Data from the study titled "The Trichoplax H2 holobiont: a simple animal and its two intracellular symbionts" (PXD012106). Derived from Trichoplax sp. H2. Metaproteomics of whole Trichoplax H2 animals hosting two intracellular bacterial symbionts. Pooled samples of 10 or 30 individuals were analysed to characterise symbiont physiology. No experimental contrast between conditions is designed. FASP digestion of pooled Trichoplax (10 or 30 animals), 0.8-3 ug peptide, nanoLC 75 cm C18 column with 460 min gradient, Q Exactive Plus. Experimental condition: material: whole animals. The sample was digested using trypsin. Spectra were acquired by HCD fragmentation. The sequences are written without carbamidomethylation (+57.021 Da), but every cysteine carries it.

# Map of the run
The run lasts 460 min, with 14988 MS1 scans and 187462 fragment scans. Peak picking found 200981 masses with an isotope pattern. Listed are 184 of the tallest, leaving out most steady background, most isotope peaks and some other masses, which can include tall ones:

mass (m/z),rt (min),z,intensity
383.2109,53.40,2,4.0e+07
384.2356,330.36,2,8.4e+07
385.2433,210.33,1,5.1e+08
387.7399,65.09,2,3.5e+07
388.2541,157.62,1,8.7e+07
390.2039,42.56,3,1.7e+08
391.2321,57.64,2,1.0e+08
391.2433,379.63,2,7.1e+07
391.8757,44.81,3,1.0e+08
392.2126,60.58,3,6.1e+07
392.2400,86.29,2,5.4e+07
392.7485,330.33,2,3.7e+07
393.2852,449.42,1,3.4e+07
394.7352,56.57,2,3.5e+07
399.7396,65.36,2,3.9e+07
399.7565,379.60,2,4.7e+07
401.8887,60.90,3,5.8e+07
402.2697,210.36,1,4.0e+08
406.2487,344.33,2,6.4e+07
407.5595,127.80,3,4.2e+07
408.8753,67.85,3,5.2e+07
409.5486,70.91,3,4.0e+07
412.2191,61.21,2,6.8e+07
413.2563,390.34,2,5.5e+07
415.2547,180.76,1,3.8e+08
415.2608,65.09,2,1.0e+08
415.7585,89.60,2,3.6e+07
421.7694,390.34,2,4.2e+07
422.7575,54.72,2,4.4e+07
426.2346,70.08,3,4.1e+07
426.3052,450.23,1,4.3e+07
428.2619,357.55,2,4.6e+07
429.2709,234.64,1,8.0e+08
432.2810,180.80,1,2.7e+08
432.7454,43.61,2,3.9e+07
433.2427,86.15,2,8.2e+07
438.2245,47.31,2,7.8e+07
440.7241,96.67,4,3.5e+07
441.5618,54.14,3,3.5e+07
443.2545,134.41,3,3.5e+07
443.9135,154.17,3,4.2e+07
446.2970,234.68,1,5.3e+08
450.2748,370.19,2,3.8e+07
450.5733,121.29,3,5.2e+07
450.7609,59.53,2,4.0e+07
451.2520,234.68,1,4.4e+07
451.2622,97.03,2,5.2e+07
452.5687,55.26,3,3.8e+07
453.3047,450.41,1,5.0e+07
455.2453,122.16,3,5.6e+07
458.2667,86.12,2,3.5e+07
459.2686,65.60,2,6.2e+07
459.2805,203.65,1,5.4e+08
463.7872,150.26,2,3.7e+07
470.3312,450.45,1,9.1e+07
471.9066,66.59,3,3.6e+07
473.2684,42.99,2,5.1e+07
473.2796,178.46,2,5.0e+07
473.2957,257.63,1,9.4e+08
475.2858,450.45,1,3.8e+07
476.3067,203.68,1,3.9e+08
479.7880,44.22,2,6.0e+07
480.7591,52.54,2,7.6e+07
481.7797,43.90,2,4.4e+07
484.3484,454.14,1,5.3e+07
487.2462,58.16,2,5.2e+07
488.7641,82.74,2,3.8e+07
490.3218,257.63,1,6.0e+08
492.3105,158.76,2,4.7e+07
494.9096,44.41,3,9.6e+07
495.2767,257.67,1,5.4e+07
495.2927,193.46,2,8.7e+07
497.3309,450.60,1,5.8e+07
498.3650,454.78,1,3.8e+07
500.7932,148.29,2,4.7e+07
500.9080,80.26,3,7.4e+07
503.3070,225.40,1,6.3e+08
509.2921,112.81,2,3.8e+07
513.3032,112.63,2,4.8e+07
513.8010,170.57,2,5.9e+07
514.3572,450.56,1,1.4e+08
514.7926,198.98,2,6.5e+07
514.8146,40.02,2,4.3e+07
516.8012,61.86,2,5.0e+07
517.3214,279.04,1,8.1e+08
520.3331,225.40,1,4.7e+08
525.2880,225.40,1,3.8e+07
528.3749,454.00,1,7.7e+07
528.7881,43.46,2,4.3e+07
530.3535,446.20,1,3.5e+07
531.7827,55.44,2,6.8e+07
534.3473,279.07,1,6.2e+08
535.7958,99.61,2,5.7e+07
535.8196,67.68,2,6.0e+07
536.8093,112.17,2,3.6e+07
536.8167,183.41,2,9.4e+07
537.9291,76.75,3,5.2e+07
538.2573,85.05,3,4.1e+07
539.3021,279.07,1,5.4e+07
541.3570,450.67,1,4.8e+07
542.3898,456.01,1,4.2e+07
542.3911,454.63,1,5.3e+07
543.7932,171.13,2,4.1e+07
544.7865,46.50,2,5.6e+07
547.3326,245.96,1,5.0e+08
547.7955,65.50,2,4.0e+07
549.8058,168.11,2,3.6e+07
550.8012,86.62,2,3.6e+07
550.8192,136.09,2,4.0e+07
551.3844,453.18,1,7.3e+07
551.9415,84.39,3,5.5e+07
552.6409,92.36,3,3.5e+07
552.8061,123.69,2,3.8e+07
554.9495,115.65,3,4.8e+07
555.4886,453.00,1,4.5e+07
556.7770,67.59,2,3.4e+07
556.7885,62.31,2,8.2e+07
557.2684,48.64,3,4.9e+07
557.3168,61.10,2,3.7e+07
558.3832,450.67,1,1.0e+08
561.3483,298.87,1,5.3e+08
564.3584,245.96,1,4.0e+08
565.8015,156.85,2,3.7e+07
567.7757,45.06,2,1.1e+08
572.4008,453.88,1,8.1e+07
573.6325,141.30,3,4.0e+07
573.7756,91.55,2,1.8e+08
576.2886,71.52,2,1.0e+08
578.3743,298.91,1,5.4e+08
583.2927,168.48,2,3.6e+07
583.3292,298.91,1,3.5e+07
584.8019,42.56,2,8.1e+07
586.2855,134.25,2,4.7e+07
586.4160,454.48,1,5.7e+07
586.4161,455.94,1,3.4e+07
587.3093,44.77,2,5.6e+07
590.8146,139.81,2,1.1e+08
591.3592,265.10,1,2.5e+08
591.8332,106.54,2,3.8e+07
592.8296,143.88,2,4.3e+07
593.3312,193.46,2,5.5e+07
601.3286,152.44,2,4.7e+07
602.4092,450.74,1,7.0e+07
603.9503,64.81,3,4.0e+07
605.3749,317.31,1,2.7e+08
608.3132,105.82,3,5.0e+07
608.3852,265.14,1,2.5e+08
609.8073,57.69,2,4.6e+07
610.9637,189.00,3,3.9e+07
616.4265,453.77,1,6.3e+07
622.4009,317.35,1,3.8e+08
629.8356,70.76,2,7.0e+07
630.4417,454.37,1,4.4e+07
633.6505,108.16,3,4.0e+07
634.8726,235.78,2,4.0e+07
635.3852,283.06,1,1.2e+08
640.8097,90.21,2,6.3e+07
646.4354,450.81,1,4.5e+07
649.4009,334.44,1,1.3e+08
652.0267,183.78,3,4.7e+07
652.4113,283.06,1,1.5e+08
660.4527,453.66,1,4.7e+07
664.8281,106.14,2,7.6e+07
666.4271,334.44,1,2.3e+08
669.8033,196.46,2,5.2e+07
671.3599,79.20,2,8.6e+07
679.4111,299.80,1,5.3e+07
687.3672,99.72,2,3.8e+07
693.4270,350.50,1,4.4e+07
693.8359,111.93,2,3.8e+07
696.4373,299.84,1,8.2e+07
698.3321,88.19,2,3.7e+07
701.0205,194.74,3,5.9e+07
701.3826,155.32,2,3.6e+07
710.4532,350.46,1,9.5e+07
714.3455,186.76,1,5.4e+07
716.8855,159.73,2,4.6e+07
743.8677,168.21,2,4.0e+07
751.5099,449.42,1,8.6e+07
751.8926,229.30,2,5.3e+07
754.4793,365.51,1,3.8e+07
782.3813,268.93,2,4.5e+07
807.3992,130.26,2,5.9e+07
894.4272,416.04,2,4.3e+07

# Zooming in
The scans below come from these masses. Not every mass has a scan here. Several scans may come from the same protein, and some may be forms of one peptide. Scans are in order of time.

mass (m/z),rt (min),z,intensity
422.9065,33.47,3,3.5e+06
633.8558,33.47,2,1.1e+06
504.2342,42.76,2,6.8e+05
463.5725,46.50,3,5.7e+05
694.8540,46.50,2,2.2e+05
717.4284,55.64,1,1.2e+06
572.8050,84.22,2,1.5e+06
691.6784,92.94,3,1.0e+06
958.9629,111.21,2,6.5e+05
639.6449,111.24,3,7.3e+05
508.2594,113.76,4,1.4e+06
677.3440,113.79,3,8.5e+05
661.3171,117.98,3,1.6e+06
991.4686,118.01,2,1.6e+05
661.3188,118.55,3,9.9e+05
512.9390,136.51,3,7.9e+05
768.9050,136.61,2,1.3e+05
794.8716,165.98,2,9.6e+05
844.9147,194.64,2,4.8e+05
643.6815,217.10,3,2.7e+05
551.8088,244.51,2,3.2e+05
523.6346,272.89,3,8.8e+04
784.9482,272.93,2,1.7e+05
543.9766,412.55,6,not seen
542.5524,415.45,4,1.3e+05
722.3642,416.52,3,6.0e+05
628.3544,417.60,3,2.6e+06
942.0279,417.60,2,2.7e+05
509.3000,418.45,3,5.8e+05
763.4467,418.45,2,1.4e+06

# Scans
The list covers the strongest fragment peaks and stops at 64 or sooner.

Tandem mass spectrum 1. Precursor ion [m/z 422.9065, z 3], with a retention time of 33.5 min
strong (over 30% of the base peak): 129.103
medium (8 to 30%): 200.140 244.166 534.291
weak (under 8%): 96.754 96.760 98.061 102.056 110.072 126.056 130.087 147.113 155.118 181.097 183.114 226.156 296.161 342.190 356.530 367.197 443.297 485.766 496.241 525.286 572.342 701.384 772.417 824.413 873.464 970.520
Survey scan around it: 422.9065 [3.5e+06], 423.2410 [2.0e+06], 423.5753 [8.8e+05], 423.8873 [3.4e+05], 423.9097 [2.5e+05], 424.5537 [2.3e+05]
Peak labels:
| m/z | ion |
|---|---|
| 147.113 | y1 +K |
| 244.166 | y2 +P |
| 443.297 | y4 +AK |
| 572.342 | y5 +E |
| 701.384 | y6 +E |
| 772.417 | y7 +A |
| 873.464 | y8 +T |
| 970.520 | y9 +P |
| 485.766 | y9^2 |
| 534.291 | y10^2 +P |
| 356.530 | y10^3 |
| 200.140 | b2 +AK |
| 824.413 | b8 |
| 129.103 | y1-18 |
| 130.087 | y1-17 |
| 226.156 | y2-18 |
| 342.190 | y6-18^2 |
| 525.286 | y10-18^2 |
| 183.114 | b2-17 |
| 296.161 | internal PPT |
| 367.197 | internal PPTA |
| 496.241 | internal PPTAE |
| 102.056 | imm. E |
Possible identities:
1) AKPPTAEEAKPK	0.99

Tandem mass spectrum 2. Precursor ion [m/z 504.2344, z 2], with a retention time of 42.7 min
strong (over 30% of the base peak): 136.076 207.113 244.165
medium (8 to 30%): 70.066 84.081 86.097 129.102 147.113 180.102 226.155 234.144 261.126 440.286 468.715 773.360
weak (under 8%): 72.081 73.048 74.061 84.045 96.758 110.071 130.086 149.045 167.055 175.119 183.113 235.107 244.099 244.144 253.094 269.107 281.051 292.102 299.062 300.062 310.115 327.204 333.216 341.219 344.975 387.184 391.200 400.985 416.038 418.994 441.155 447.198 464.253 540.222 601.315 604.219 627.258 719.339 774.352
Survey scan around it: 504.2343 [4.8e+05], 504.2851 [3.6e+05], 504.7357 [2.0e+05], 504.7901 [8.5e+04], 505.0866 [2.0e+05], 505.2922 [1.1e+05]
Peak labels:
| m/z | ion |
|---|---|
| 147.113 | y1 +K |
| 234.144 | y2 +S |
| 333.216 | y3 +V |
| 464.253 | y4 +M |
| 601.315 | y5 +H |
| 773.360 | y7 +GD |
| 387.184 | y7^2 |
| 468.715 | y8^2 +Y |
| 235.107 | b2 +AY |
| 129.102 | y1-18 |
| 130.086 | y1-17 |
| 207.113 | a2 |
| 310.115 | internal GDH |
| 441.155 | internal GDHM |
| 72.081 | imm. V |
| 84.081 | imm. K-17 |
| 110.071 | imm. H |
| 136.076 | imm. Y |
Possible identities:
1) AYGDHMVSK	0.99

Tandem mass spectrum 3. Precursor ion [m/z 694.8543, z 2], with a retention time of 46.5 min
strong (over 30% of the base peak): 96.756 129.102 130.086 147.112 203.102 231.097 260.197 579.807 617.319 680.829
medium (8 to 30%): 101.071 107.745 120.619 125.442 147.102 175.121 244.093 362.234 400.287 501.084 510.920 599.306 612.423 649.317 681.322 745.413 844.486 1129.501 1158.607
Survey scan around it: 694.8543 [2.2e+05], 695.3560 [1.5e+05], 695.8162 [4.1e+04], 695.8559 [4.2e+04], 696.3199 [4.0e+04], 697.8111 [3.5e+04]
Peak labels:
| m/z | ion |
|---|---|
| 147.112 | y1 +K |
| 260.197 | y2 +L |
| 617.319 | y5 +NNE |
| 745.413 | y6 +K |
| 844.486 | y7 +V |
| 1158.607 | y10 +ADQ |
| 579.807 | y10^2 |
| 231.097 | b2 +TE |
| 1129.501 | b10 |
| 129.102 | y1-18 |
| 130.086 | y1-17 |
| 203.102 | a2 |
| 244.093 | internal DQ |
| 101.071 | imm. Q |
Possible identities:
1) TEADQVKNNELK	0.99

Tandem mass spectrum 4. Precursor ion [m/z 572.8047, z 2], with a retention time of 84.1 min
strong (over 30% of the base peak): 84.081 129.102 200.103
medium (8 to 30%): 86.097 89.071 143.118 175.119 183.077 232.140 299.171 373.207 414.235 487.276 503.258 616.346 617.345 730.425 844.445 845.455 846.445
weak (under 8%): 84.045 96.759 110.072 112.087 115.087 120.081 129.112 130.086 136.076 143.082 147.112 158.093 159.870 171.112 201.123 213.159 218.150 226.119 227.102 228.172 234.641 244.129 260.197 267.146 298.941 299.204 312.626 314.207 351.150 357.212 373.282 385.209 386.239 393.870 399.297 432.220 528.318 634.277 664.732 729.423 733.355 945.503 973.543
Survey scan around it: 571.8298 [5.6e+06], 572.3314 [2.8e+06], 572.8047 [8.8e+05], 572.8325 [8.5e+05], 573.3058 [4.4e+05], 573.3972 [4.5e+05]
Peak labels:
| m/z | ion |
|---|---|
| 147.112 | y1 +K |
| 373.207 | y3 +PE |
| 733.355 | y6 +VCT |
| 846.445 | y7 +I |
| 945.503 | y8 +V |
| 200.103 | b2 +AQ |
| 299.171 | b3 +V |
| 129.102 | y1-18 |
| 130.086 | y1-17 |
| 183.077 | b2-17 |
| 84.045 | imm. E-18 |
| 84.081 | imm. K-17 |
| 86.097 | imm. L/I |
Possible identities:
1) AQVIVCTPEK	0.99
Likely interfering peptide: AVKDIIAAEGR, 2+, precursor 571.83. Ions: b2 171.112, y1 175.119, y2 232.140, b3 299.204, b4 414.235, y4 432.220, y5 503.258, y7 729.423, y8 844.445

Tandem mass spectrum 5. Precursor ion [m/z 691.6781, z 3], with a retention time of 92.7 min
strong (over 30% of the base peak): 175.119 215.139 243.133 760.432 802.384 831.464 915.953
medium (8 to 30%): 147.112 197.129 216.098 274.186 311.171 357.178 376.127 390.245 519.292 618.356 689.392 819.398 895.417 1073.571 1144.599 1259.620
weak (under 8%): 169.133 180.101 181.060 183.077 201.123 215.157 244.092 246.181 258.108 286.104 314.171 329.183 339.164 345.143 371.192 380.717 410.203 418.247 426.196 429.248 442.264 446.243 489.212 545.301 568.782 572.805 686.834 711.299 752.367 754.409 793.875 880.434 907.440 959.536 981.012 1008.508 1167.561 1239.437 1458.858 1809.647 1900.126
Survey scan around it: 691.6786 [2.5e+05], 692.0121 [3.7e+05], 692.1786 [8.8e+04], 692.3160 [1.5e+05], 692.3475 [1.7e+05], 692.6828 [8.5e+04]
Peak labels:
| m/z | ion |
|---|---|
| 175.119 | y1 +R |
| 390.245 | y3 +SK |
| 519.292 | y4 +E |
| 618.356 | y5 +V |
| 689.392 | y6 +A |
| 760.432 | y7 +A |
| 380.717 | y7^2 |
| 831.464 | y8 +A |
| 959.536 | y9 +Q |
| 1073.571 | y10 +N |
| 1144.599 | y11 +A |
| 572.805 | y11^2 |
| 1259.620 | y12 +D |
| 802.384 | y15^2 +TNE |
| 880.434 | y17^2 +GV |
| 915.953 | y18^2 +A |
| 243.133 | b2 +IE |
| 314.171 | b3 +A |
| 371.192 | b4 +G |
| 793.875 | y15-17^2 |
| 907.440 | y18-17^2 |
| 215.139 | a2 |
| 201.123 | internal VT |
| 216.098 | internal TN |
| 244.092 | internal NE |
| 258.108 | internal EAG |
| 329.183 | internal AGVT |
| 357.178 | internal EAGV |
Possible identities:
1) IEAGVTNEDANQAAAVESKR	0.99

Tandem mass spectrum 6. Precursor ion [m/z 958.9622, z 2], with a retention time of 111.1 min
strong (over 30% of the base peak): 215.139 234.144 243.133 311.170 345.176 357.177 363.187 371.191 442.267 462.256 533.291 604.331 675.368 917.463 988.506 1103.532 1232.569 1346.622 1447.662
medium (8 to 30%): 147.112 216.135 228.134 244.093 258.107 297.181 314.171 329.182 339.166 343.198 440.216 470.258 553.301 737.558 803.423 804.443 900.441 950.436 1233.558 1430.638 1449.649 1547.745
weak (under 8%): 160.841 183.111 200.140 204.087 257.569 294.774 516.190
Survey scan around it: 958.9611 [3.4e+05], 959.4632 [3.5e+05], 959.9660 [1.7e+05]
Against scan 5, this peptide measures about 156.10 Da lighter. Shared peaks include that scan's b2, b3 and b4. Shifted by that mass: scan 5's y3 to 234.144 (y2 here), y4 to 363.187 (y3 here), y5 to 462.256 (y4 here), y6 to 533.291 (y5 here), y7 to 604.331 (y6 here).
Peak labels:
| m/z | ion |
|---|---|
| 147.112 | y1 +K |
| 234.144 | y2 +S |
| 363.187 | y3 +E |
| 462.256 | y4 +V |
| 533.291 | y5 +A |
| 604.331 | y6 +A |
| 675.368 | y7 +A |
| 803.423 | y8 +Q |
| 917.463 | y9 +N |
| 988.506 | y10 +A |
| 1103.532 | y11 +D |
| 1232.569 | y12 +E |
| 1346.622 | y13 +N |
| 1447.662 | y14 +T |
| 243.133 | b2 +IE |
| 314.171 | b3 +A |
| 371.191 | b4 +G |
| 470.258 | b5 +V |
| 216.135 | y2-18 |
| 345.176 | y3-18 |
| 900.441 | y9-17 |
| 1430.638 | y14-17 |
| 553.301 | b6-18 |
| 215.139 | a2 |
| 343.198 | a4 |
| 442.267 | a5 |
| 950.436 | prec-17^2 |
| 228.134 | internal AGV |
| 244.093 | internal NE |
| 258.107 | internal EAG |
| 329.182 | internal AGVT |
| 357.177 | internal EAGV |
Possible identities:
1) IEAGVTNEDANQAAAVESK	0.99

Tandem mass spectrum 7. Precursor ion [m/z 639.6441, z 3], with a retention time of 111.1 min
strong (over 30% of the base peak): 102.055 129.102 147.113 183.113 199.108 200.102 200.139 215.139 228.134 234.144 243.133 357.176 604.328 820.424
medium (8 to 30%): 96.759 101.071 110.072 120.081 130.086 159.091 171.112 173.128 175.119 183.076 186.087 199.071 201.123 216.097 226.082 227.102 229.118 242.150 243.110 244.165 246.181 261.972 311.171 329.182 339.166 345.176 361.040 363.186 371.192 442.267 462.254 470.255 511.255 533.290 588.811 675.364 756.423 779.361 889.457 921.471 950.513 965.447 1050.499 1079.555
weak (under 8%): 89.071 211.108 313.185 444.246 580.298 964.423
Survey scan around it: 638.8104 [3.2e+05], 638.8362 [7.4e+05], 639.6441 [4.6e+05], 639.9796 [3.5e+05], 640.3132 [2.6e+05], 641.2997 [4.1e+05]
The same neutral mass as scan 6, in a different charge state and at about the same time. The peaks in common include that scan's b5, y1, y2, y3, y4, y5, y6 and y7.
Peak labels:
| m/z | ion |
|---|---|
| 147.113 | y1 +K |
| 234.144 | y2 +S |
| 363.186 | y3 +E |
| 462.254 | y4 +V |
| 533.290 | y5 +A |
| 604.328 | y6 +A |
| 675.364 | y7 +A |
| 243.133 | b2 +IE |
| 371.192 | b4 +AG |
| 470.255 | b5 +V |
| 129.102 | y1-18 |
| 130.086 | y1-17 |
| 345.176 | y3-18 |
| 444.246 | y4-18 |
| 329.182 | y7-18^2 |
| 215.139 | a2 |
| 442.267 | a5 |
| 228.134 | internal AGV |
| 242.150 | internal AAV |
| 313.185 | internal AAAV |
| 357.176 | internal EAGV |
| 101.071 | imm. Q |
| 102.055 | imm. E |
Possible identities:
1) IEAGVTNEDANQAAAVESK	0.99

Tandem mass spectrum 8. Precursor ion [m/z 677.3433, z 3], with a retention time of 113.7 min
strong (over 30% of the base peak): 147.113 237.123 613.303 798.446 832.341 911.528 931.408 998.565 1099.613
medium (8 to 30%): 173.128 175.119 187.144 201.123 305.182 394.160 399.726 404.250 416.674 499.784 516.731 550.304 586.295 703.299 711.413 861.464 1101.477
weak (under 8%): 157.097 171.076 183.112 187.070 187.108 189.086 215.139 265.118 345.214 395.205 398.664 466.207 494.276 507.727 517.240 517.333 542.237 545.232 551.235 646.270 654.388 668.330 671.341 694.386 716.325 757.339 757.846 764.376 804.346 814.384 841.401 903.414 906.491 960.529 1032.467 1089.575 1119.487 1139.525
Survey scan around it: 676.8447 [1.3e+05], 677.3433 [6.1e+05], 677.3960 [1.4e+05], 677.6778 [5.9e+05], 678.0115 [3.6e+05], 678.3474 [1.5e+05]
Peak labels:
| m/z | ion |
|---|---|
| 147.113 | y1 +K |
| 305.182 | y3 +GT |
| 404.250 | y4 +V |
| 517.333 | y5 +L |
| 654.388 | y6 +H |
| 711.413 | y7 +G |
| 798.446 | y8 +S |
| 399.726 | y8^2 |
| 911.528 | y9 +L |
| 998.565 | y10 +S |
| 499.784 | y10^2 |
| 1099.613 | y11 +T |
| 550.304 | y11^2 |
| 545.232 | b5 |
| 646.270 | b6 +T |
| 703.299 | b7 +G |
| 832.341 | b8 +E |
| 416.674 | b8^2 |
| 931.408 | b9 +V |
| 466.207 | b9^2 |
| 1032.467 | b10 +T |
| 516.731 | b10^2 |
| 1119.487 | b11 +S |
| 757.339 | b15^2 |
| 694.386 | y7-17 |
| 507.727 | b10-18^2 |
| 1101.477 | b11-18 |
| 804.346 | a8 |
| 903.414 | a9 |
| 671.341 | prec-18^3 |
| 157.097 | internal VG |
| 171.076 | internal ST-18 |
| 173.128 | internal VT-28 |
| 183.112 | internal VT-18 |
| 187.070 | internal GE |
| 189.086 | internal ST |
| 201.123 | internal VT |
| 395.205 | internal LSGH |
| 757.846 | b15^2 isotope |
Possible identities:
1) GRDESTGEVTSLSGHLVGTK	0.99

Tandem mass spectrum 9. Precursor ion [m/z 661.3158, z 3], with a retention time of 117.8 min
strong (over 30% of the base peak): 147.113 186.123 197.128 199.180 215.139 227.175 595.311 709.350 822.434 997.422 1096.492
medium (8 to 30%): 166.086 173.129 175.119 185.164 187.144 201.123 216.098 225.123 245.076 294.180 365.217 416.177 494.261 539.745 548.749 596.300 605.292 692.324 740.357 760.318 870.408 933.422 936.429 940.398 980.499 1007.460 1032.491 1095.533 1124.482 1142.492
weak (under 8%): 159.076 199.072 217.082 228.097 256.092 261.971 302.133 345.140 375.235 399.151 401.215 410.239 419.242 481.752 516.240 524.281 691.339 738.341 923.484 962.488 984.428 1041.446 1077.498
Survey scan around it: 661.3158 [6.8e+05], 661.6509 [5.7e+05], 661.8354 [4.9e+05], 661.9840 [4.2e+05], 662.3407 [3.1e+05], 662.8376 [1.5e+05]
Peak labels:
| m/z | ion |
|---|---|
| 147.113 | y1 +K |
| 294.180 | y2 +F |
| 365.217 | y3 +A |
| 494.261 | y4 +E |
| 595.311 | y5 +T |
| 709.350 | y6 +N |
| 822.434 | y7 +I |
| 923.484 | y8 +T |
| 980.499 | y9 +G |
| 1095.533 | y10 +D |
| 870.408 | y16^2 |
| 691.339 | y6-18 |
| 692.324 | y6-17 |
| 962.488 | y9-18 |
| 481.752 | y9-18^2 |
| 225.123 | b2-18 |
| 410.239 | b4-18 |
| 524.281 | b5-18 |
| 740.357 | b7-18 |
| 984.428 | b9-18 |
| 1041.446 | b10-18 |
| 1142.492 | b11-18 |
| 215.139 | a2 |
| 159.076 | internal GT |
| 186.123 | internal GK |
| 199.072 | internal TD-18 |
| 216.098 | internal NT |
| 217.082 | internal TD |
| 245.076 | internal DE |
| 302.133 | internal TEA |
| 345.140 | internal NTE |
| 401.215 | internal GKNT |
| 416.177 | internal NTEA |
Possible identities:
1) EIGKNTDEDGTINTEAFK	0.99

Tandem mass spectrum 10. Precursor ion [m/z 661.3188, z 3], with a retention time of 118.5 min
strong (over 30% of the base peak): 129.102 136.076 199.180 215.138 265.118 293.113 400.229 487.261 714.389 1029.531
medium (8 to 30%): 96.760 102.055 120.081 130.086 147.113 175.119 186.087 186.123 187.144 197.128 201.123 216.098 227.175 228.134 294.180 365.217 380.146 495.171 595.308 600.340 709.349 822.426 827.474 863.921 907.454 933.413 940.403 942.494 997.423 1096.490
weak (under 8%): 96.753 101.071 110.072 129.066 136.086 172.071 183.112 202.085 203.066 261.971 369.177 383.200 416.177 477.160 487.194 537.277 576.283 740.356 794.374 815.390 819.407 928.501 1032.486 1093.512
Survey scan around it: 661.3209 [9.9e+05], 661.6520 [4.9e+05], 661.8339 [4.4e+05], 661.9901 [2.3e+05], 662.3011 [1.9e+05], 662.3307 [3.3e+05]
The same precursor as scan 9. Recurring here: that scan's y1, y2, y3, y5, y6 and y7.
Peak labels:
| m/z | ion |
|---|---|
| 147.113 | y1 +K |
| 294.180 | y2 +F |
| 365.217 | y3 +A |
| 183.112 | y3^2 |
| 595.308 | y5 +TE |
| 709.349 | y6 +N |
| 822.426 | y7 +I |
| 129.102 | y1-18 |
| 130.086 | y1-17 |
| 740.356 | b7-18 |
| 102.055 | a1 |
| 215.138 | a2 |
| 120.081 | imm. F |
Possible identities:
1) EIGKNTDEDGTINTEAFK	0.90

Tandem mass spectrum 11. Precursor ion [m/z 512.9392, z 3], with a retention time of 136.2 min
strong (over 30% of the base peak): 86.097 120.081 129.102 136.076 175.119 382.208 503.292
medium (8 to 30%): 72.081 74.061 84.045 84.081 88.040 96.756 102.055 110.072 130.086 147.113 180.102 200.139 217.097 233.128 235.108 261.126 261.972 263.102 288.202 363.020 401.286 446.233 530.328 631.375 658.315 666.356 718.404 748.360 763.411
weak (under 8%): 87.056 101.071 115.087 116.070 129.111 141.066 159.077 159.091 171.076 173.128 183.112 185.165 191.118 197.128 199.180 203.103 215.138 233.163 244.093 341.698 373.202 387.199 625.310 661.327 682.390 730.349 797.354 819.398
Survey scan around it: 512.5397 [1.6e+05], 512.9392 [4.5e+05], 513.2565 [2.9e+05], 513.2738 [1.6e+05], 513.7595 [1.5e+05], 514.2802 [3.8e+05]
Peak labels:
| m/z | ion |
|---|---|
| 175.119 | y1 +R |
| 288.202 | y2 +L |
| 401.286 | y3 +I |
| 530.328 | y4 +E |
| 631.375 | y5 +T |
| 718.404 | y6 +S |
| 661.327 | b5 |
| 748.360 | b6 +S |
| 819.398 | b7 +A |
| 625.310 | b11^2 |
| 730.349 | b6-18 |
| 233.163 | a2 |
| 74.061 | imm. T |
| 84.045 | imm. E-18 |
| 86.097 | imm. L/I |
| 88.040 | imm. D |
| 102.055 | imm. E |
| 120.081 | imm. F |
Possible identities:
1) FLREDSASTEILR	0.99

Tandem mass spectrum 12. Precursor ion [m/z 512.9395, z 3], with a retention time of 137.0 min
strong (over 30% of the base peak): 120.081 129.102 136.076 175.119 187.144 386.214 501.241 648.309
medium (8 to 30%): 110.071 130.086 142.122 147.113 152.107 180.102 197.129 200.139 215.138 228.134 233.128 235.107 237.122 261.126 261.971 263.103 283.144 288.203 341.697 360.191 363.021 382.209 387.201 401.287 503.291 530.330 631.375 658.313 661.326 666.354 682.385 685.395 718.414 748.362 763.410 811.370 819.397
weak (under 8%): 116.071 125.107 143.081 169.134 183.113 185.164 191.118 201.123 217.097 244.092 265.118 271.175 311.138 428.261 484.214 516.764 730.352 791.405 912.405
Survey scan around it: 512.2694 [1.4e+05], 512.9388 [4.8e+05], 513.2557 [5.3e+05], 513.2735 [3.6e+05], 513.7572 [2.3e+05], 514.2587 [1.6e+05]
The same precursor as scan 11. The peaks in common include scan 11's b6, b7, y1, y2, y3, y4, y5 and y6.
Peak labels:
| m/z | ion |
|---|---|
| 175.119 | y1 +R |
| 288.203 | y2 +L |
| 401.287 | y3 +I |
| 530.330 | y4 +E |
| 631.375 | y5 +T |
| 718.414 | y6 +S |
| 661.326 | b5 |
| 748.362 | b6 +S |
| 819.397 | b7 +A |
| 271.175 | y2-17 |
| 730.352 | b6-18 |
| 791.405 | a7 |
| 120.081 | imm. F |
Possible identities:
1) FLREDSASTEILR	0.99

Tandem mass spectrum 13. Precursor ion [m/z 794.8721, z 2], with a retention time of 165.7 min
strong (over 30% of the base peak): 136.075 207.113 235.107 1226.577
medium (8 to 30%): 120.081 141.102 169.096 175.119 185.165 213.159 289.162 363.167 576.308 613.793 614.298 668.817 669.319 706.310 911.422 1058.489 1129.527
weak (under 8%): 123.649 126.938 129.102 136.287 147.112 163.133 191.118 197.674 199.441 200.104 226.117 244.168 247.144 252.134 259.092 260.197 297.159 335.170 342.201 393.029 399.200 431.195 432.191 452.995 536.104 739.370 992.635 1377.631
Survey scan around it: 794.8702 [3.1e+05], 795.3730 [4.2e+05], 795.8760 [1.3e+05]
Peak labels:
| m/z | ion |
|---|---|
| 175.119 | y1 +R |
| 289.162 | y2 +N |
| 576.308 | y5 +SSL |
| 739.370 | y6 +Y |
| 911.422 | y8 +DG |
| 1058.489 | y9 +F |
| 1129.527 | y10 +A |
| 1226.577 | y11 +P |
| 613.793 | y11^2 |
| 235.107 | b2 +YA |
| 363.167 | b3 +Q |
| 668.817 | y12-18^2 |
| 207.113 | a2 |
| 335.170 | a3 |
| 141.102 | internal PA-28 |
| 169.096 | internal PA |
| 200.104 | internal AQ |
| 226.117 | internal QP |
| 431.195 | internal PAFD |
| 120.081 | imm. F |
| 136.075 | imm. Y |
| 614.298 | y11^2 isotope |
| 669.319 | y12-18^2 isotope |
Possible identities:
1) YAQPAFDGYSSLNR	0.99

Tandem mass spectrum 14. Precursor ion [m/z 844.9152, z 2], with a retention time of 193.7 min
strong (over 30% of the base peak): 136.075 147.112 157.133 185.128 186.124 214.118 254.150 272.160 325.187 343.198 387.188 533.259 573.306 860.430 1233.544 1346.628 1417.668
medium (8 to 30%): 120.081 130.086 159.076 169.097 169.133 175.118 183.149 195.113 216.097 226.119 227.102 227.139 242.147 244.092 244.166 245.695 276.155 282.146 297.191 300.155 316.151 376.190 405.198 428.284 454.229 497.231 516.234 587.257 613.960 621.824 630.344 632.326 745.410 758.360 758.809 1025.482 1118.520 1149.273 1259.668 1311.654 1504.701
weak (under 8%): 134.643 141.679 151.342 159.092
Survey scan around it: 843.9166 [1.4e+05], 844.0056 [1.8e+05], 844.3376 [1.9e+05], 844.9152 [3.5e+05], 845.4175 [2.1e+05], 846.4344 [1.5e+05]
Peak labels:
| m/z | ion |
|---|---|
| 147.112 | y1 +K |
| 276.155 | y2 +E |
| 405.198 | y3 +E |
| 533.259 | y4 +Q |
| 632.326 | y5 +V |
| 745.410 | y6 +L |
| 860.430 | y7 +D |
| 1118.520 | y9 +EE |
| 1233.544 | y10 +D |
| 1346.628 | y11 +L |
| 1417.668 | y12 +A |
| 1504.701 | y13 +S |
| 185.128 | b2 +AL |
| 272.160 | b3 +S |
| 343.198 | b4 +A |
| 130.086 | y1-17 |
| 387.188 | y3-18 |
| 516.234 | y4-17 |
| 254.150 | b3-18 |
| 325.187 | b4-18 |
| 157.133 | a2 |
| 244.166 | a3 |
| 159.076 | internal SA |
| 300.155 | internal ALD |
Possible identities:
1) ALSALDEEDLVQEEK	0.99

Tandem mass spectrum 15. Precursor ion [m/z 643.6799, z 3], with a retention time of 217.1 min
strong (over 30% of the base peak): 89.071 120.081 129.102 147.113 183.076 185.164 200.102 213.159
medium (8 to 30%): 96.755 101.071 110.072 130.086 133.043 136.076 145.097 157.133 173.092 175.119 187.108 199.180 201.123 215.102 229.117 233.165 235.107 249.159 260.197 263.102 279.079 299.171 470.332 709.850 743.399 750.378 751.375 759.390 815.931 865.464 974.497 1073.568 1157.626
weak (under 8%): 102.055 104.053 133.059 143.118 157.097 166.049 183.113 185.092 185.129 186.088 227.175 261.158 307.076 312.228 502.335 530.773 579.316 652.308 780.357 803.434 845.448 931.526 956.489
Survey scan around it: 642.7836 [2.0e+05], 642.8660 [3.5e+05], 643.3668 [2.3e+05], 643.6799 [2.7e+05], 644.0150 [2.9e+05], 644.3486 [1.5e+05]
Compared with scan 4, the neutral mass is about 784.42 Da heavier. The peaks in common include that scan's b2 and b3. Shifted by that mass: that scan's y1 to 931.526 (y7 here), y3 to 1157.626 (y9 here).
Peak labels:
| m/z | ion |
|---|---|
| 175.119 | y1 +R |
| 502.335 | y4 +IIT |
| 803.434 | y6 +WD |
| 931.526 | y7 +K |
| 1157.626 | y9 +PE |
| 579.316 | y9^2 |
| 709.850 | y11^2 +CT |
| 759.390 | y12^2 +V |
| 815.931 | y13^2 +I |
| 865.464 | y14^2 +V |
| 200.102 | b2 +AQ |
| 299.171 | b3 +V |
| 750.378 | y12-18^2 |
| 183.076 | b2-17 |
| 312.228 | internal VIV |
| 101.071 | imm. Q |
| 102.055 | imm. E |
| 133.043 | imm. C(cam) |
Possible identities:
1) AQVIVCTPEKWDIITR	0.99

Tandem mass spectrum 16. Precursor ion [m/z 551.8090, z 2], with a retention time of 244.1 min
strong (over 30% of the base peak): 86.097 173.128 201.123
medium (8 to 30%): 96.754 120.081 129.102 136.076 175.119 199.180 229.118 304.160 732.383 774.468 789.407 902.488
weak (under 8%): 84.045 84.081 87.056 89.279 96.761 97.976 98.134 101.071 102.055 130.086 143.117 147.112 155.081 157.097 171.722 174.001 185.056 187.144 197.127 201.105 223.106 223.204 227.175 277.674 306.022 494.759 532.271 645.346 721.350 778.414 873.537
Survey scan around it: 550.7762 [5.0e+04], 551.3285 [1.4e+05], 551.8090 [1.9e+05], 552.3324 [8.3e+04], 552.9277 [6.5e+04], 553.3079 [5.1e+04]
Peak labels:
| m/z | ion |
|---|---|
| 175.119 | y1 +R |
| 304.160 | y2 +E |
| 532.271 | y4 +LD |
| 645.346 | y5 +I |
| 732.383 | y6 +S |
| 789.407 | y7 +G |
| 902.488 | y8 +L |
| 201.123 | b2 +SL |
| 173.128 | a2 |
| 199.180 | internal LL-28 |
| 227.175 | internal LL |
| 229.118 | internal LD |
| 84.045 | imm. E-18 |
| 86.097 | imm. L/I |
| 102.055 | imm. E |
Possible identities:
1) SLLGSILDER	0.99

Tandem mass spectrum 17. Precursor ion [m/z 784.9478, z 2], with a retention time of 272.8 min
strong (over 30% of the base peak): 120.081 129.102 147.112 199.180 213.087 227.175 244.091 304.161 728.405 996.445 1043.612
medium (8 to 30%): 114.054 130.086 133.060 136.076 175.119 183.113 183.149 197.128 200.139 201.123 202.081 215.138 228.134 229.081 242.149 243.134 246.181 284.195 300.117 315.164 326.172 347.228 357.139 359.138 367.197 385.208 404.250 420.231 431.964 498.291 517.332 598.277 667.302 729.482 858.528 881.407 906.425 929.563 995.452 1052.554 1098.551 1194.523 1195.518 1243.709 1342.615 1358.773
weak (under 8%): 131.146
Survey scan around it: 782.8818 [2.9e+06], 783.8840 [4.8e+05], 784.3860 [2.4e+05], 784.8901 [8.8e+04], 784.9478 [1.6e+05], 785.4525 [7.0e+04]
Peak labels:
| m/z | ion |
|---|---|
| 147.112 | y1 +K |
| 246.181 | y2 +V |
| 347.228 | y3 +T |
| 404.250 | y4 +G |
| 517.332 | y5 +L |
| 729.482 | y7 +IV |
| 858.528 | y8 +E |
| 929.563 | y9 +A |
| 1043.612 | y10 +N |
| 1243.709 | y12 +SL |
| 1358.773 | y13 +D |
| 728.405 | y14^2 +P |
| 326.172 | b3 +LPD |
| 1052.554 | b10 |
| 129.102 | y1-18 |
| 130.086 | y1-17 |
| 183.149 | a2 |
| 300.117 | internal PDS |
| 315.164 | internal SLN |
Possible identities:
1) LPDSLNAEIVLGTVK	0.99

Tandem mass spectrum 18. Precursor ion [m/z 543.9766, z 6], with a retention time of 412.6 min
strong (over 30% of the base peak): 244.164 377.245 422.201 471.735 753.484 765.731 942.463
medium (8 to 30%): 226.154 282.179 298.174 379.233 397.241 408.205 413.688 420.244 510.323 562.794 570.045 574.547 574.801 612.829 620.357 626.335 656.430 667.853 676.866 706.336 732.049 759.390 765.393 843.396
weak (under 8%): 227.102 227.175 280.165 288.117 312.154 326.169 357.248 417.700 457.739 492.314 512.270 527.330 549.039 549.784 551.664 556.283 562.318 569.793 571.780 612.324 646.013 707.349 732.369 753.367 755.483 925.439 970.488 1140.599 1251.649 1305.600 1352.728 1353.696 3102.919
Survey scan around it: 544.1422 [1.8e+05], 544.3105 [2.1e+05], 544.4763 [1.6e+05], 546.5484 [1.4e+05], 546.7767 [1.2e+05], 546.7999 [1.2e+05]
Peak labels:
| m/z | ion |
|---|---|
| 244.164 | y2 +PK |
| 357.248 | y3 +L |
| 656.430 | y6 +ISV |
| 753.484 | y7 +P |
| 377.245 | y7^2 |
| 706.336 | b6 |
| 843.396 | b7 +H |
| 422.201 | b7^2 |
| 942.463 | b8 +V |
| 471.735 | b8^2 |
| 612.324 | b11^2 +PAL |
| 646.013 | b17^3 |
| 765.393 | b21^3 |
| 226.154 | y2-18 |
| 413.688 | b7-17^2 |
| 925.439 | b8-17 |
| 667.853 | b12-17^2 |
| 280.165 | internal PIS-18 |
| 282.179 | internal PAL |
| 288.117 | internal GET |
| 298.174 | internal PIS |
| 397.241 | internal VPIS |
| 510.323 | internal PISVL |
| 612.829 | b11^2 isotope |
| 765.731 | b21^3 isotope |
Possible identities:
1) KGYEEVHVPALKPKPFDAGETLVPISVLPK	0.90

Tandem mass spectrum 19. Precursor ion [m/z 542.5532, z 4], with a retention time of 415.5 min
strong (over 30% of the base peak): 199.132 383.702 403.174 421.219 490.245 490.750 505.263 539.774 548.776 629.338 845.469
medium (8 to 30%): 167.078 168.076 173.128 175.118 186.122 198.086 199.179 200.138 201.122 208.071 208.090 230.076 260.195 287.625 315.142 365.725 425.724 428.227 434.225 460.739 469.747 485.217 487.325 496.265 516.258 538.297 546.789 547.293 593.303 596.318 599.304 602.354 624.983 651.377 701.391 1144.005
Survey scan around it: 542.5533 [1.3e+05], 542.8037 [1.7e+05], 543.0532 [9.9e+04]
Peak labels:
| m/z | ion |
|---|---|
| 260.195 | y2 +IK |
| 487.325 | y4 +NL |
| 602.354 | y5 +D |
| 365.725 | y6^2 +K |
| 845.469 | y7 +D |
| 701.391 | y13^2 |
| 403.174 | b3 +RMD |
| 516.258 | b4 +L |
| 629.338 | b5 +I |
| 383.702 | b6^2 +H |
| 434.225 | b7^2 +T |
| 469.747 | b8^2 +A |
| 505.263 | b9^2 +A |
| 548.776 | b10^2 +S |
| 460.739 | b8-18^2 |
| 496.265 | b9-18^2 |
| 539.774 | b10-18^2 |
| 596.318 | b11-18^2 |
| 538.297 | prec-17^4 |
| 173.128 | internal SL-28 |
| 201.122 | internal SL |
| 230.076 | internal DN |
Possible identities:
1) RMDLIHTAASLLDKDNLIK	0.99

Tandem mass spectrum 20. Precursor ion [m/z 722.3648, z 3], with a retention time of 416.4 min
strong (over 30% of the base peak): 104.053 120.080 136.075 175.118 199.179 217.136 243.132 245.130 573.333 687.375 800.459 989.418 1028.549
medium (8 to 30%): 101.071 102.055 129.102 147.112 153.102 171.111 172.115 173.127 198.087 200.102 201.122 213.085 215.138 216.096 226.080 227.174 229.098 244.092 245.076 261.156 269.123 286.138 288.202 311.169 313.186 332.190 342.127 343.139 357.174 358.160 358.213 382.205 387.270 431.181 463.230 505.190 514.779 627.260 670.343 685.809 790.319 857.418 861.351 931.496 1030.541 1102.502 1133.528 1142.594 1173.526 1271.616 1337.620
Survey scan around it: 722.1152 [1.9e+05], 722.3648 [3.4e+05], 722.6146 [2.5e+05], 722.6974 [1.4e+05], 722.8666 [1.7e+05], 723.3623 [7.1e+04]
Peak labels:
| m/z | ion |
|---|---|
| 147.112 | y1 +K |
| 261.156 | y2 +N |
| 332.190 | y3 +A |
| 463.230 | y4 +M |
| 857.418 | y8 |
| 1133.528 | y10 +FE |
| 1337.620 | y12 +GF |
| 245.130 | b2 +ML |
| 358.213 | b3 +L |
| 129.102 | y1-18 |
| 217.136 | a2 |
| 358.160 | internal LED |
| 102.055 | imm. E |
| 104.053 | imm. M |
| 120.080 | imm. F |
Possible identities:
1) MLLLEDIGFFEGSHLMANK	0.99
Likely interfering peptide: LGDPDEYAQLAQSIIENPMLNGEVIR, 4+, precursor 722.11. Ions: b2 171.111, y1 175.118, b3 286.138, y2 288.202, y3 387.270, y5 573.333, b6 627.260, y6 687.375, b7 790.319, y7 800.459, b8 861.351, y8 931.496, b9 989.418, y9 1028.549, b10 1102.502, y10 1142.594, b11 1173.526

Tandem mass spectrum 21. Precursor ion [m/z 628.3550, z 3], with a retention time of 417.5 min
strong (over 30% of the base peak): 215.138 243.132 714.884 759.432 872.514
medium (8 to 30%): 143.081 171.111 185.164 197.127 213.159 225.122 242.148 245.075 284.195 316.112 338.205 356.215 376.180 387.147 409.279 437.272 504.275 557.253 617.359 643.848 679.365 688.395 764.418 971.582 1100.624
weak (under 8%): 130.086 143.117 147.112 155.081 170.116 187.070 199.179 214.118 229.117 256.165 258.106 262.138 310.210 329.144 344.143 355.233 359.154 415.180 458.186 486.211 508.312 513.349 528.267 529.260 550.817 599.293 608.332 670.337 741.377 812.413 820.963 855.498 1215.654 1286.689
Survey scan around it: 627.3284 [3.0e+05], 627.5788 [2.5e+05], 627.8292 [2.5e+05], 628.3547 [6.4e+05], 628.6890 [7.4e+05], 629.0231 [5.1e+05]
Peak labels:
| m/z | ion |
|---|---|
| 147.112 | y1 +K |
| 262.138 | y2 +D |
| 376.180 | y3 +N |
| 504.275 | y4 +K |
| 617.359 | y5 +L |
| 688.395 | y6 +A |
| 759.432 | y7 +A |
| 872.514 | y8 +L |
| 971.582 | y9 +V |
| 1100.624 | y10 +E |
| 550.817 | y10^2 |
| 1215.654 | y11 +D |
| 608.332 | y11^2 |
| 1286.689 | y12 +A |
| 643.848 | y12^2 |
| 679.365 | y13^2 +A |
| 714.884 | y14^2 +A |
| 764.418 | y15^2 +V |
| 820.963 | y16^2 +L |
| 243.132 | b2 +EI |
| 356.215 | b3 +L |
| 130.086 | y1-17 |
| 359.154 | y3-17 |
| 225.122 | b2-18 |
| 338.205 | b3-18 |
| 437.272 | b4-18 |
| 508.312 | b5-18 |
| 215.138 | a2 |
| 143.081 | internal AA |
| 143.117 | internal VA-28 |
| 171.111 | internal VA |
| 185.164 | internal LV-28 |
| 187.070 | internal AD |
| 213.159 | internal LV |
| 214.118 | internal AAA |
| 229.117 | internal EV |
| 242.148 | internal VAA |
| 245.075 | internal DE |
| 256.165 | internal LAA |
| 258.106 | internal AAD |
| 284.195 | internal LVA |
| 316.112 | internal ADE |
| 329.144 | internal AAAD |
| 344.143 | internal DEV |
| 355.233 | internal LVAA |
| 387.147 | internal AADE |
| 415.180 | internal ADEV |
Possible identities:
1) EILVAAADEVLAALKNDK	0.99

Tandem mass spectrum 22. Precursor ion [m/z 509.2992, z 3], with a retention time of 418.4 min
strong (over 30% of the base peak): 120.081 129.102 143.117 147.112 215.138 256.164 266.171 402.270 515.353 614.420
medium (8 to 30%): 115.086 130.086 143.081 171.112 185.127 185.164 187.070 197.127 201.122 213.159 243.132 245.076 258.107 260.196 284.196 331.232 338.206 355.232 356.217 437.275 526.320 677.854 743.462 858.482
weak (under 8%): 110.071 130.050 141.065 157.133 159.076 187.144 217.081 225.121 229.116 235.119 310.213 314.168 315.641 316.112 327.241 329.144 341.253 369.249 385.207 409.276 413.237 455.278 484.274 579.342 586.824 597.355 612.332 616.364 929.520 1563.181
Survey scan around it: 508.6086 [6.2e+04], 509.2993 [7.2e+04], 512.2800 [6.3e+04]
Against scan 21, the neutral mass is about 357.17 Da lighter. Shared peaks include that scan's b2, b3 and y1. Moved by the same mass: scan 21's y5 to 260.196 (y2 here), y6 to 331.232 (y3 here), y7 to 402.270 (y4 here), y8 to 515.353 (y5 here), y9 to 614.420 (y6 here).
Peak labels:
| m/z | ion |
|---|---|
| 147.112 | y1 +K |
| 260.196 | y2 +L |
| 331.232 | y3 +A |
| 402.270 | y4 +A |
| 515.353 | y5 +L |
| 614.420 | y6 +V |
| 743.462 | y7 +E |
| 858.482 | y8 +D |
| 929.520 | y9 +A |
| 243.132 | b2 +EI |
| 356.217 | b3 +L |
| 526.320 | b5 +VA |
| 597.355 | b6 +A |
| 129.102 | y1-18 |
| 130.086 | y1-17 |
| 225.121 | b2-18 |
| 338.206 | b3-18 |
| 437.275 | b4-18 |
| 579.342 | b6-18 |
| 215.138 | a2 |
| 115.086 | internal AA-28 |
| 143.081 | internal AA |
| 143.117 | internal VA-28 |
| 157.133 | internal LA-28 |
| 159.076 | internal AD-28 |
| 171.112 | internal VA |
| 185.127 | internal LA |
| 185.164 | internal LV-28 |
| 187.070 | internal AD |
| 201.122 | internal EV-28 |
| 213.159 | internal LV |
| 217.081 | internal DE-28 |
| 229.116 | internal EV |
| 245.076 | internal DE |
| 256.164 | internal LAA |
| 258.107 | internal AAD |
| 284.196 | internal LVA |
| 316.112 | internal ADE |
| 329.144 | internal AAAD |
| 355.232 | internal LVAA |
| 369.249 | internal LAAL |
| 413.237 | internal EVLA |
Possible identities:
1) EILVAAADEVLAALK	0.99

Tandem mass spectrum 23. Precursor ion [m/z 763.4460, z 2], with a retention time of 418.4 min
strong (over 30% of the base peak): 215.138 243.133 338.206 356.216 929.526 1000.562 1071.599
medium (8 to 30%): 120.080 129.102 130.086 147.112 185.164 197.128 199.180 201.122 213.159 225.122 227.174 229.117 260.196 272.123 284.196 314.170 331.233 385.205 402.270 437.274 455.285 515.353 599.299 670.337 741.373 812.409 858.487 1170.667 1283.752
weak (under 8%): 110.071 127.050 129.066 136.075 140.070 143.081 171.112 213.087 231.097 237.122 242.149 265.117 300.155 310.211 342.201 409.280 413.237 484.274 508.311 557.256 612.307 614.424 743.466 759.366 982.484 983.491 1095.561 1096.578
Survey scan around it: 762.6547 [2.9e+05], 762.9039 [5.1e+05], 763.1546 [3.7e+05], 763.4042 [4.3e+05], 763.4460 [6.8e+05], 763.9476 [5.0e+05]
Same neutral mass as scan 22, in a different charge state and at about the same time. Shared peaks include that scan's y2, y3, y4, y5, y6, y7, y8 and y9.
Peak labels:
| m/z | ion |
|---|---|
| 147.112 | y1 +K |
| 260.196 | y2 +L |
| 331.233 | y3 +A |
| 402.270 | y4 +A |
| 515.353 | y5 +L |
| 614.424 | y6 +V |
| 743.466 | y7 +E |
| 858.487 | y8 +D |
| 929.526 | y9 +A |
| 1000.562 | y10 +A |
| 1071.599 | y11 +A |
| 1170.667 | y12 +V |
| 1283.752 | y13 +L |
| 243.133 | b2 +EI |
| 356.216 | b3 +L |
| 455.285 | b4 +V |
| 129.102 | y1-18 |
| 130.086 | y1-17 |
| 225.122 | b2-18 |
| 338.206 | b3-18 |
| 437.274 | b4-18 |
| 508.311 | b5-18 |
| 215.138 | a2 |
| 143.081 | internal AA |
| 171.112 | internal VA |
| 185.164 | internal LV-28 |
| 199.180 | internal IL-28 |
| 201.122 | internal EV-28 |
| 213.159 | internal LV |
| 227.174 | internal IL |
| 229.117 | internal EV |
| 242.149 | internal VAA |
| 284.196 | internal LVA |
| 342.201 | internal EVL |
| 413.237 | internal EVLA |
Possible identities:
1) EILVAAADEVLAALK	0.99

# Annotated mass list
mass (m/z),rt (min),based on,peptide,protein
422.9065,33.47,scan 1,AKPPTAEEAKPK,U5 small nuclear ribonucleoprotein 200 kDa helicase (B3SBW2)
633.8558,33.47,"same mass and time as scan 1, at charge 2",AKPPTAEEAKPK,U5 small nuclear ribonucleoprotein 200 kDa helicase (B3SBW2)
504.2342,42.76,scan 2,AYGDHMVSK,U5 small nuclear ribonucleoprotein 200 kDa helicase (B3SBW2)
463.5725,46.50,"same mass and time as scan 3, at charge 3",TEADQVKNNELK,U5 small nuclear ribonucleoprotein 200 kDa helicase (B3SBW2)
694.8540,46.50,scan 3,TEADQVKNNELK,U5 small nuclear ribonucleoprotein 200 kDa helicase (B3SBW2)
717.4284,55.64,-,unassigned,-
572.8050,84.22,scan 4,AQVIVCTPEK,U5 small nuclear ribonucleoprotein 200 kDa helicase (B3SBW2)
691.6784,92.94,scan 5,IEAGVTNEDANQAAAVESKR,U5 small nuclear ribonucleoprotein 200 kDa helicase (B3SBW2)
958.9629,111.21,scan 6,IEAGVTNEDANQAAAVESK,U5 small nuclear ribonucleoprotein 200 kDa helicase (B3SBW2)
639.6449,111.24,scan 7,IEAGVTNEDANQAAAVESK,U5 small nuclear ribonucleoprotein 200 kDa helicase (B3SBW2)
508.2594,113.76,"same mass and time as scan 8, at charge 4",GRDESTGEVTSLSGHLVGTK,U5 small nuclear ribonucleoprotein 200 kDa helicase (B3SBW2)
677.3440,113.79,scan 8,GRDESTGEVTSLSGHLVGTK,U5 small nuclear ribonucleoprotein 200 kDa helicase (B3SBW2)
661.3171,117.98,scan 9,EIGKNTDEDGTINTEAFK,U5 small nuclear ribonucleoprotein 200 kDa helicase (B3SBW2)
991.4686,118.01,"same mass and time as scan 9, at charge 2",EIGKNTDEDGTINTEAFK,U5 small nuclear ribonucleoprotein 200 kDa helicase (B3SBW2)
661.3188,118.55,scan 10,EIGKNTDEDGTINTEAFK,U5 small nuclear ribonucleoprotein 200 kDa helicase (B3SBW2)
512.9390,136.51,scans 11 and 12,FLREDSASTEILR,U5 small nuclear ribonucleoprotein 200 kDa helicase (B3SBW2)
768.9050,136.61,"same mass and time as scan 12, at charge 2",FLREDSASTEILR,U5 small nuclear ribonucleoprotein 200 kDa helicase (B3SBW2)
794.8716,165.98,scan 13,YAQPAFDGYSSLNR,U5 small nuclear ribonucleoprotein 200 kDa helicase (B3SBW2)
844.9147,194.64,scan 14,ALSALDEEDLVQEEK,U5 small nuclear ribonucleoprotein 200 kDa helicase (B3SBW2)
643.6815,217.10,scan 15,AQVIVCTPEKWDIITR,U5 small nuclear ribonucleoprotein 200 kDa helicase (B3SBW2)
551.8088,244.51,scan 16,SLLGSILDER,U5 small nuclear ribonucleoprotein 200 kDa helicase (B3SBW2)
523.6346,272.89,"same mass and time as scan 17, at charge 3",LPDSLNAEIVLGTVK,U5 small nuclear ribonucleoprotein 200 kDa helicase (B3SBW2)
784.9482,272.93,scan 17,LPDSLNAEIVLGTVK,U5 small nuclear ribonucleoprotein 200 kDa helicase (B3SBW2)
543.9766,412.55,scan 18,KGYEEVHVPALKPKPFDAGETLVPISVLPK,U5 small nuclear ribonucleoprotein 200 kDa helicase (B3SBW2)
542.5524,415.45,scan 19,RMDLIHTAASLLDKDNLIK,U5 small nuclear ribonucleoprotein 200 kDa helicase (B3SBW2)
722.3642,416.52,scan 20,MLLLEDIGFFEGSHLMANK,U5 small nuclear ribonucleoprotein 200 kDa helicase (B3SBW2)
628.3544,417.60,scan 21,EILVAAADEVLAALKNDK,U5 small nuclear ribonucleoprotein 200 kDa helicase (B3SBW2)
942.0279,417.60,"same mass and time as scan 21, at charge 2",EILVAAADEVLAALKNDK,U5 small nuclear ribonucleoprotein 200 kDa helicase (B3SBW2)
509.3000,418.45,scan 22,EILVAAADEVLAALK,U5 small nuclear ribonucleoprotein 200 kDa helicase (B3SBW2)
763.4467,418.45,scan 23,EILVAAADEVLAALK,U5 small nuclear ribonucleoprotein 200 kDa helicase (B3SBW2)

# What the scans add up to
- Scans 1, 2, 3, 4, 5, 6, 7, 8, 9, 10, 11, 12, 13, 14, 15, 16, 17, 18, 19, 20, 21, 22 and 23: 19 peptides of U5 small nuclear ribonucleoprotein 200 kDa helicase (TRIADDRAFT_51100, B3SBW2, Trichoplax adhaerens). These scans cover residues 32-51, 59-70, 130-147, 159-168, 275-283, 362-376, 387-425, 439-482, 519-536, 582-597, 750-774, 896-910 and 952-970 of its 2140 residues.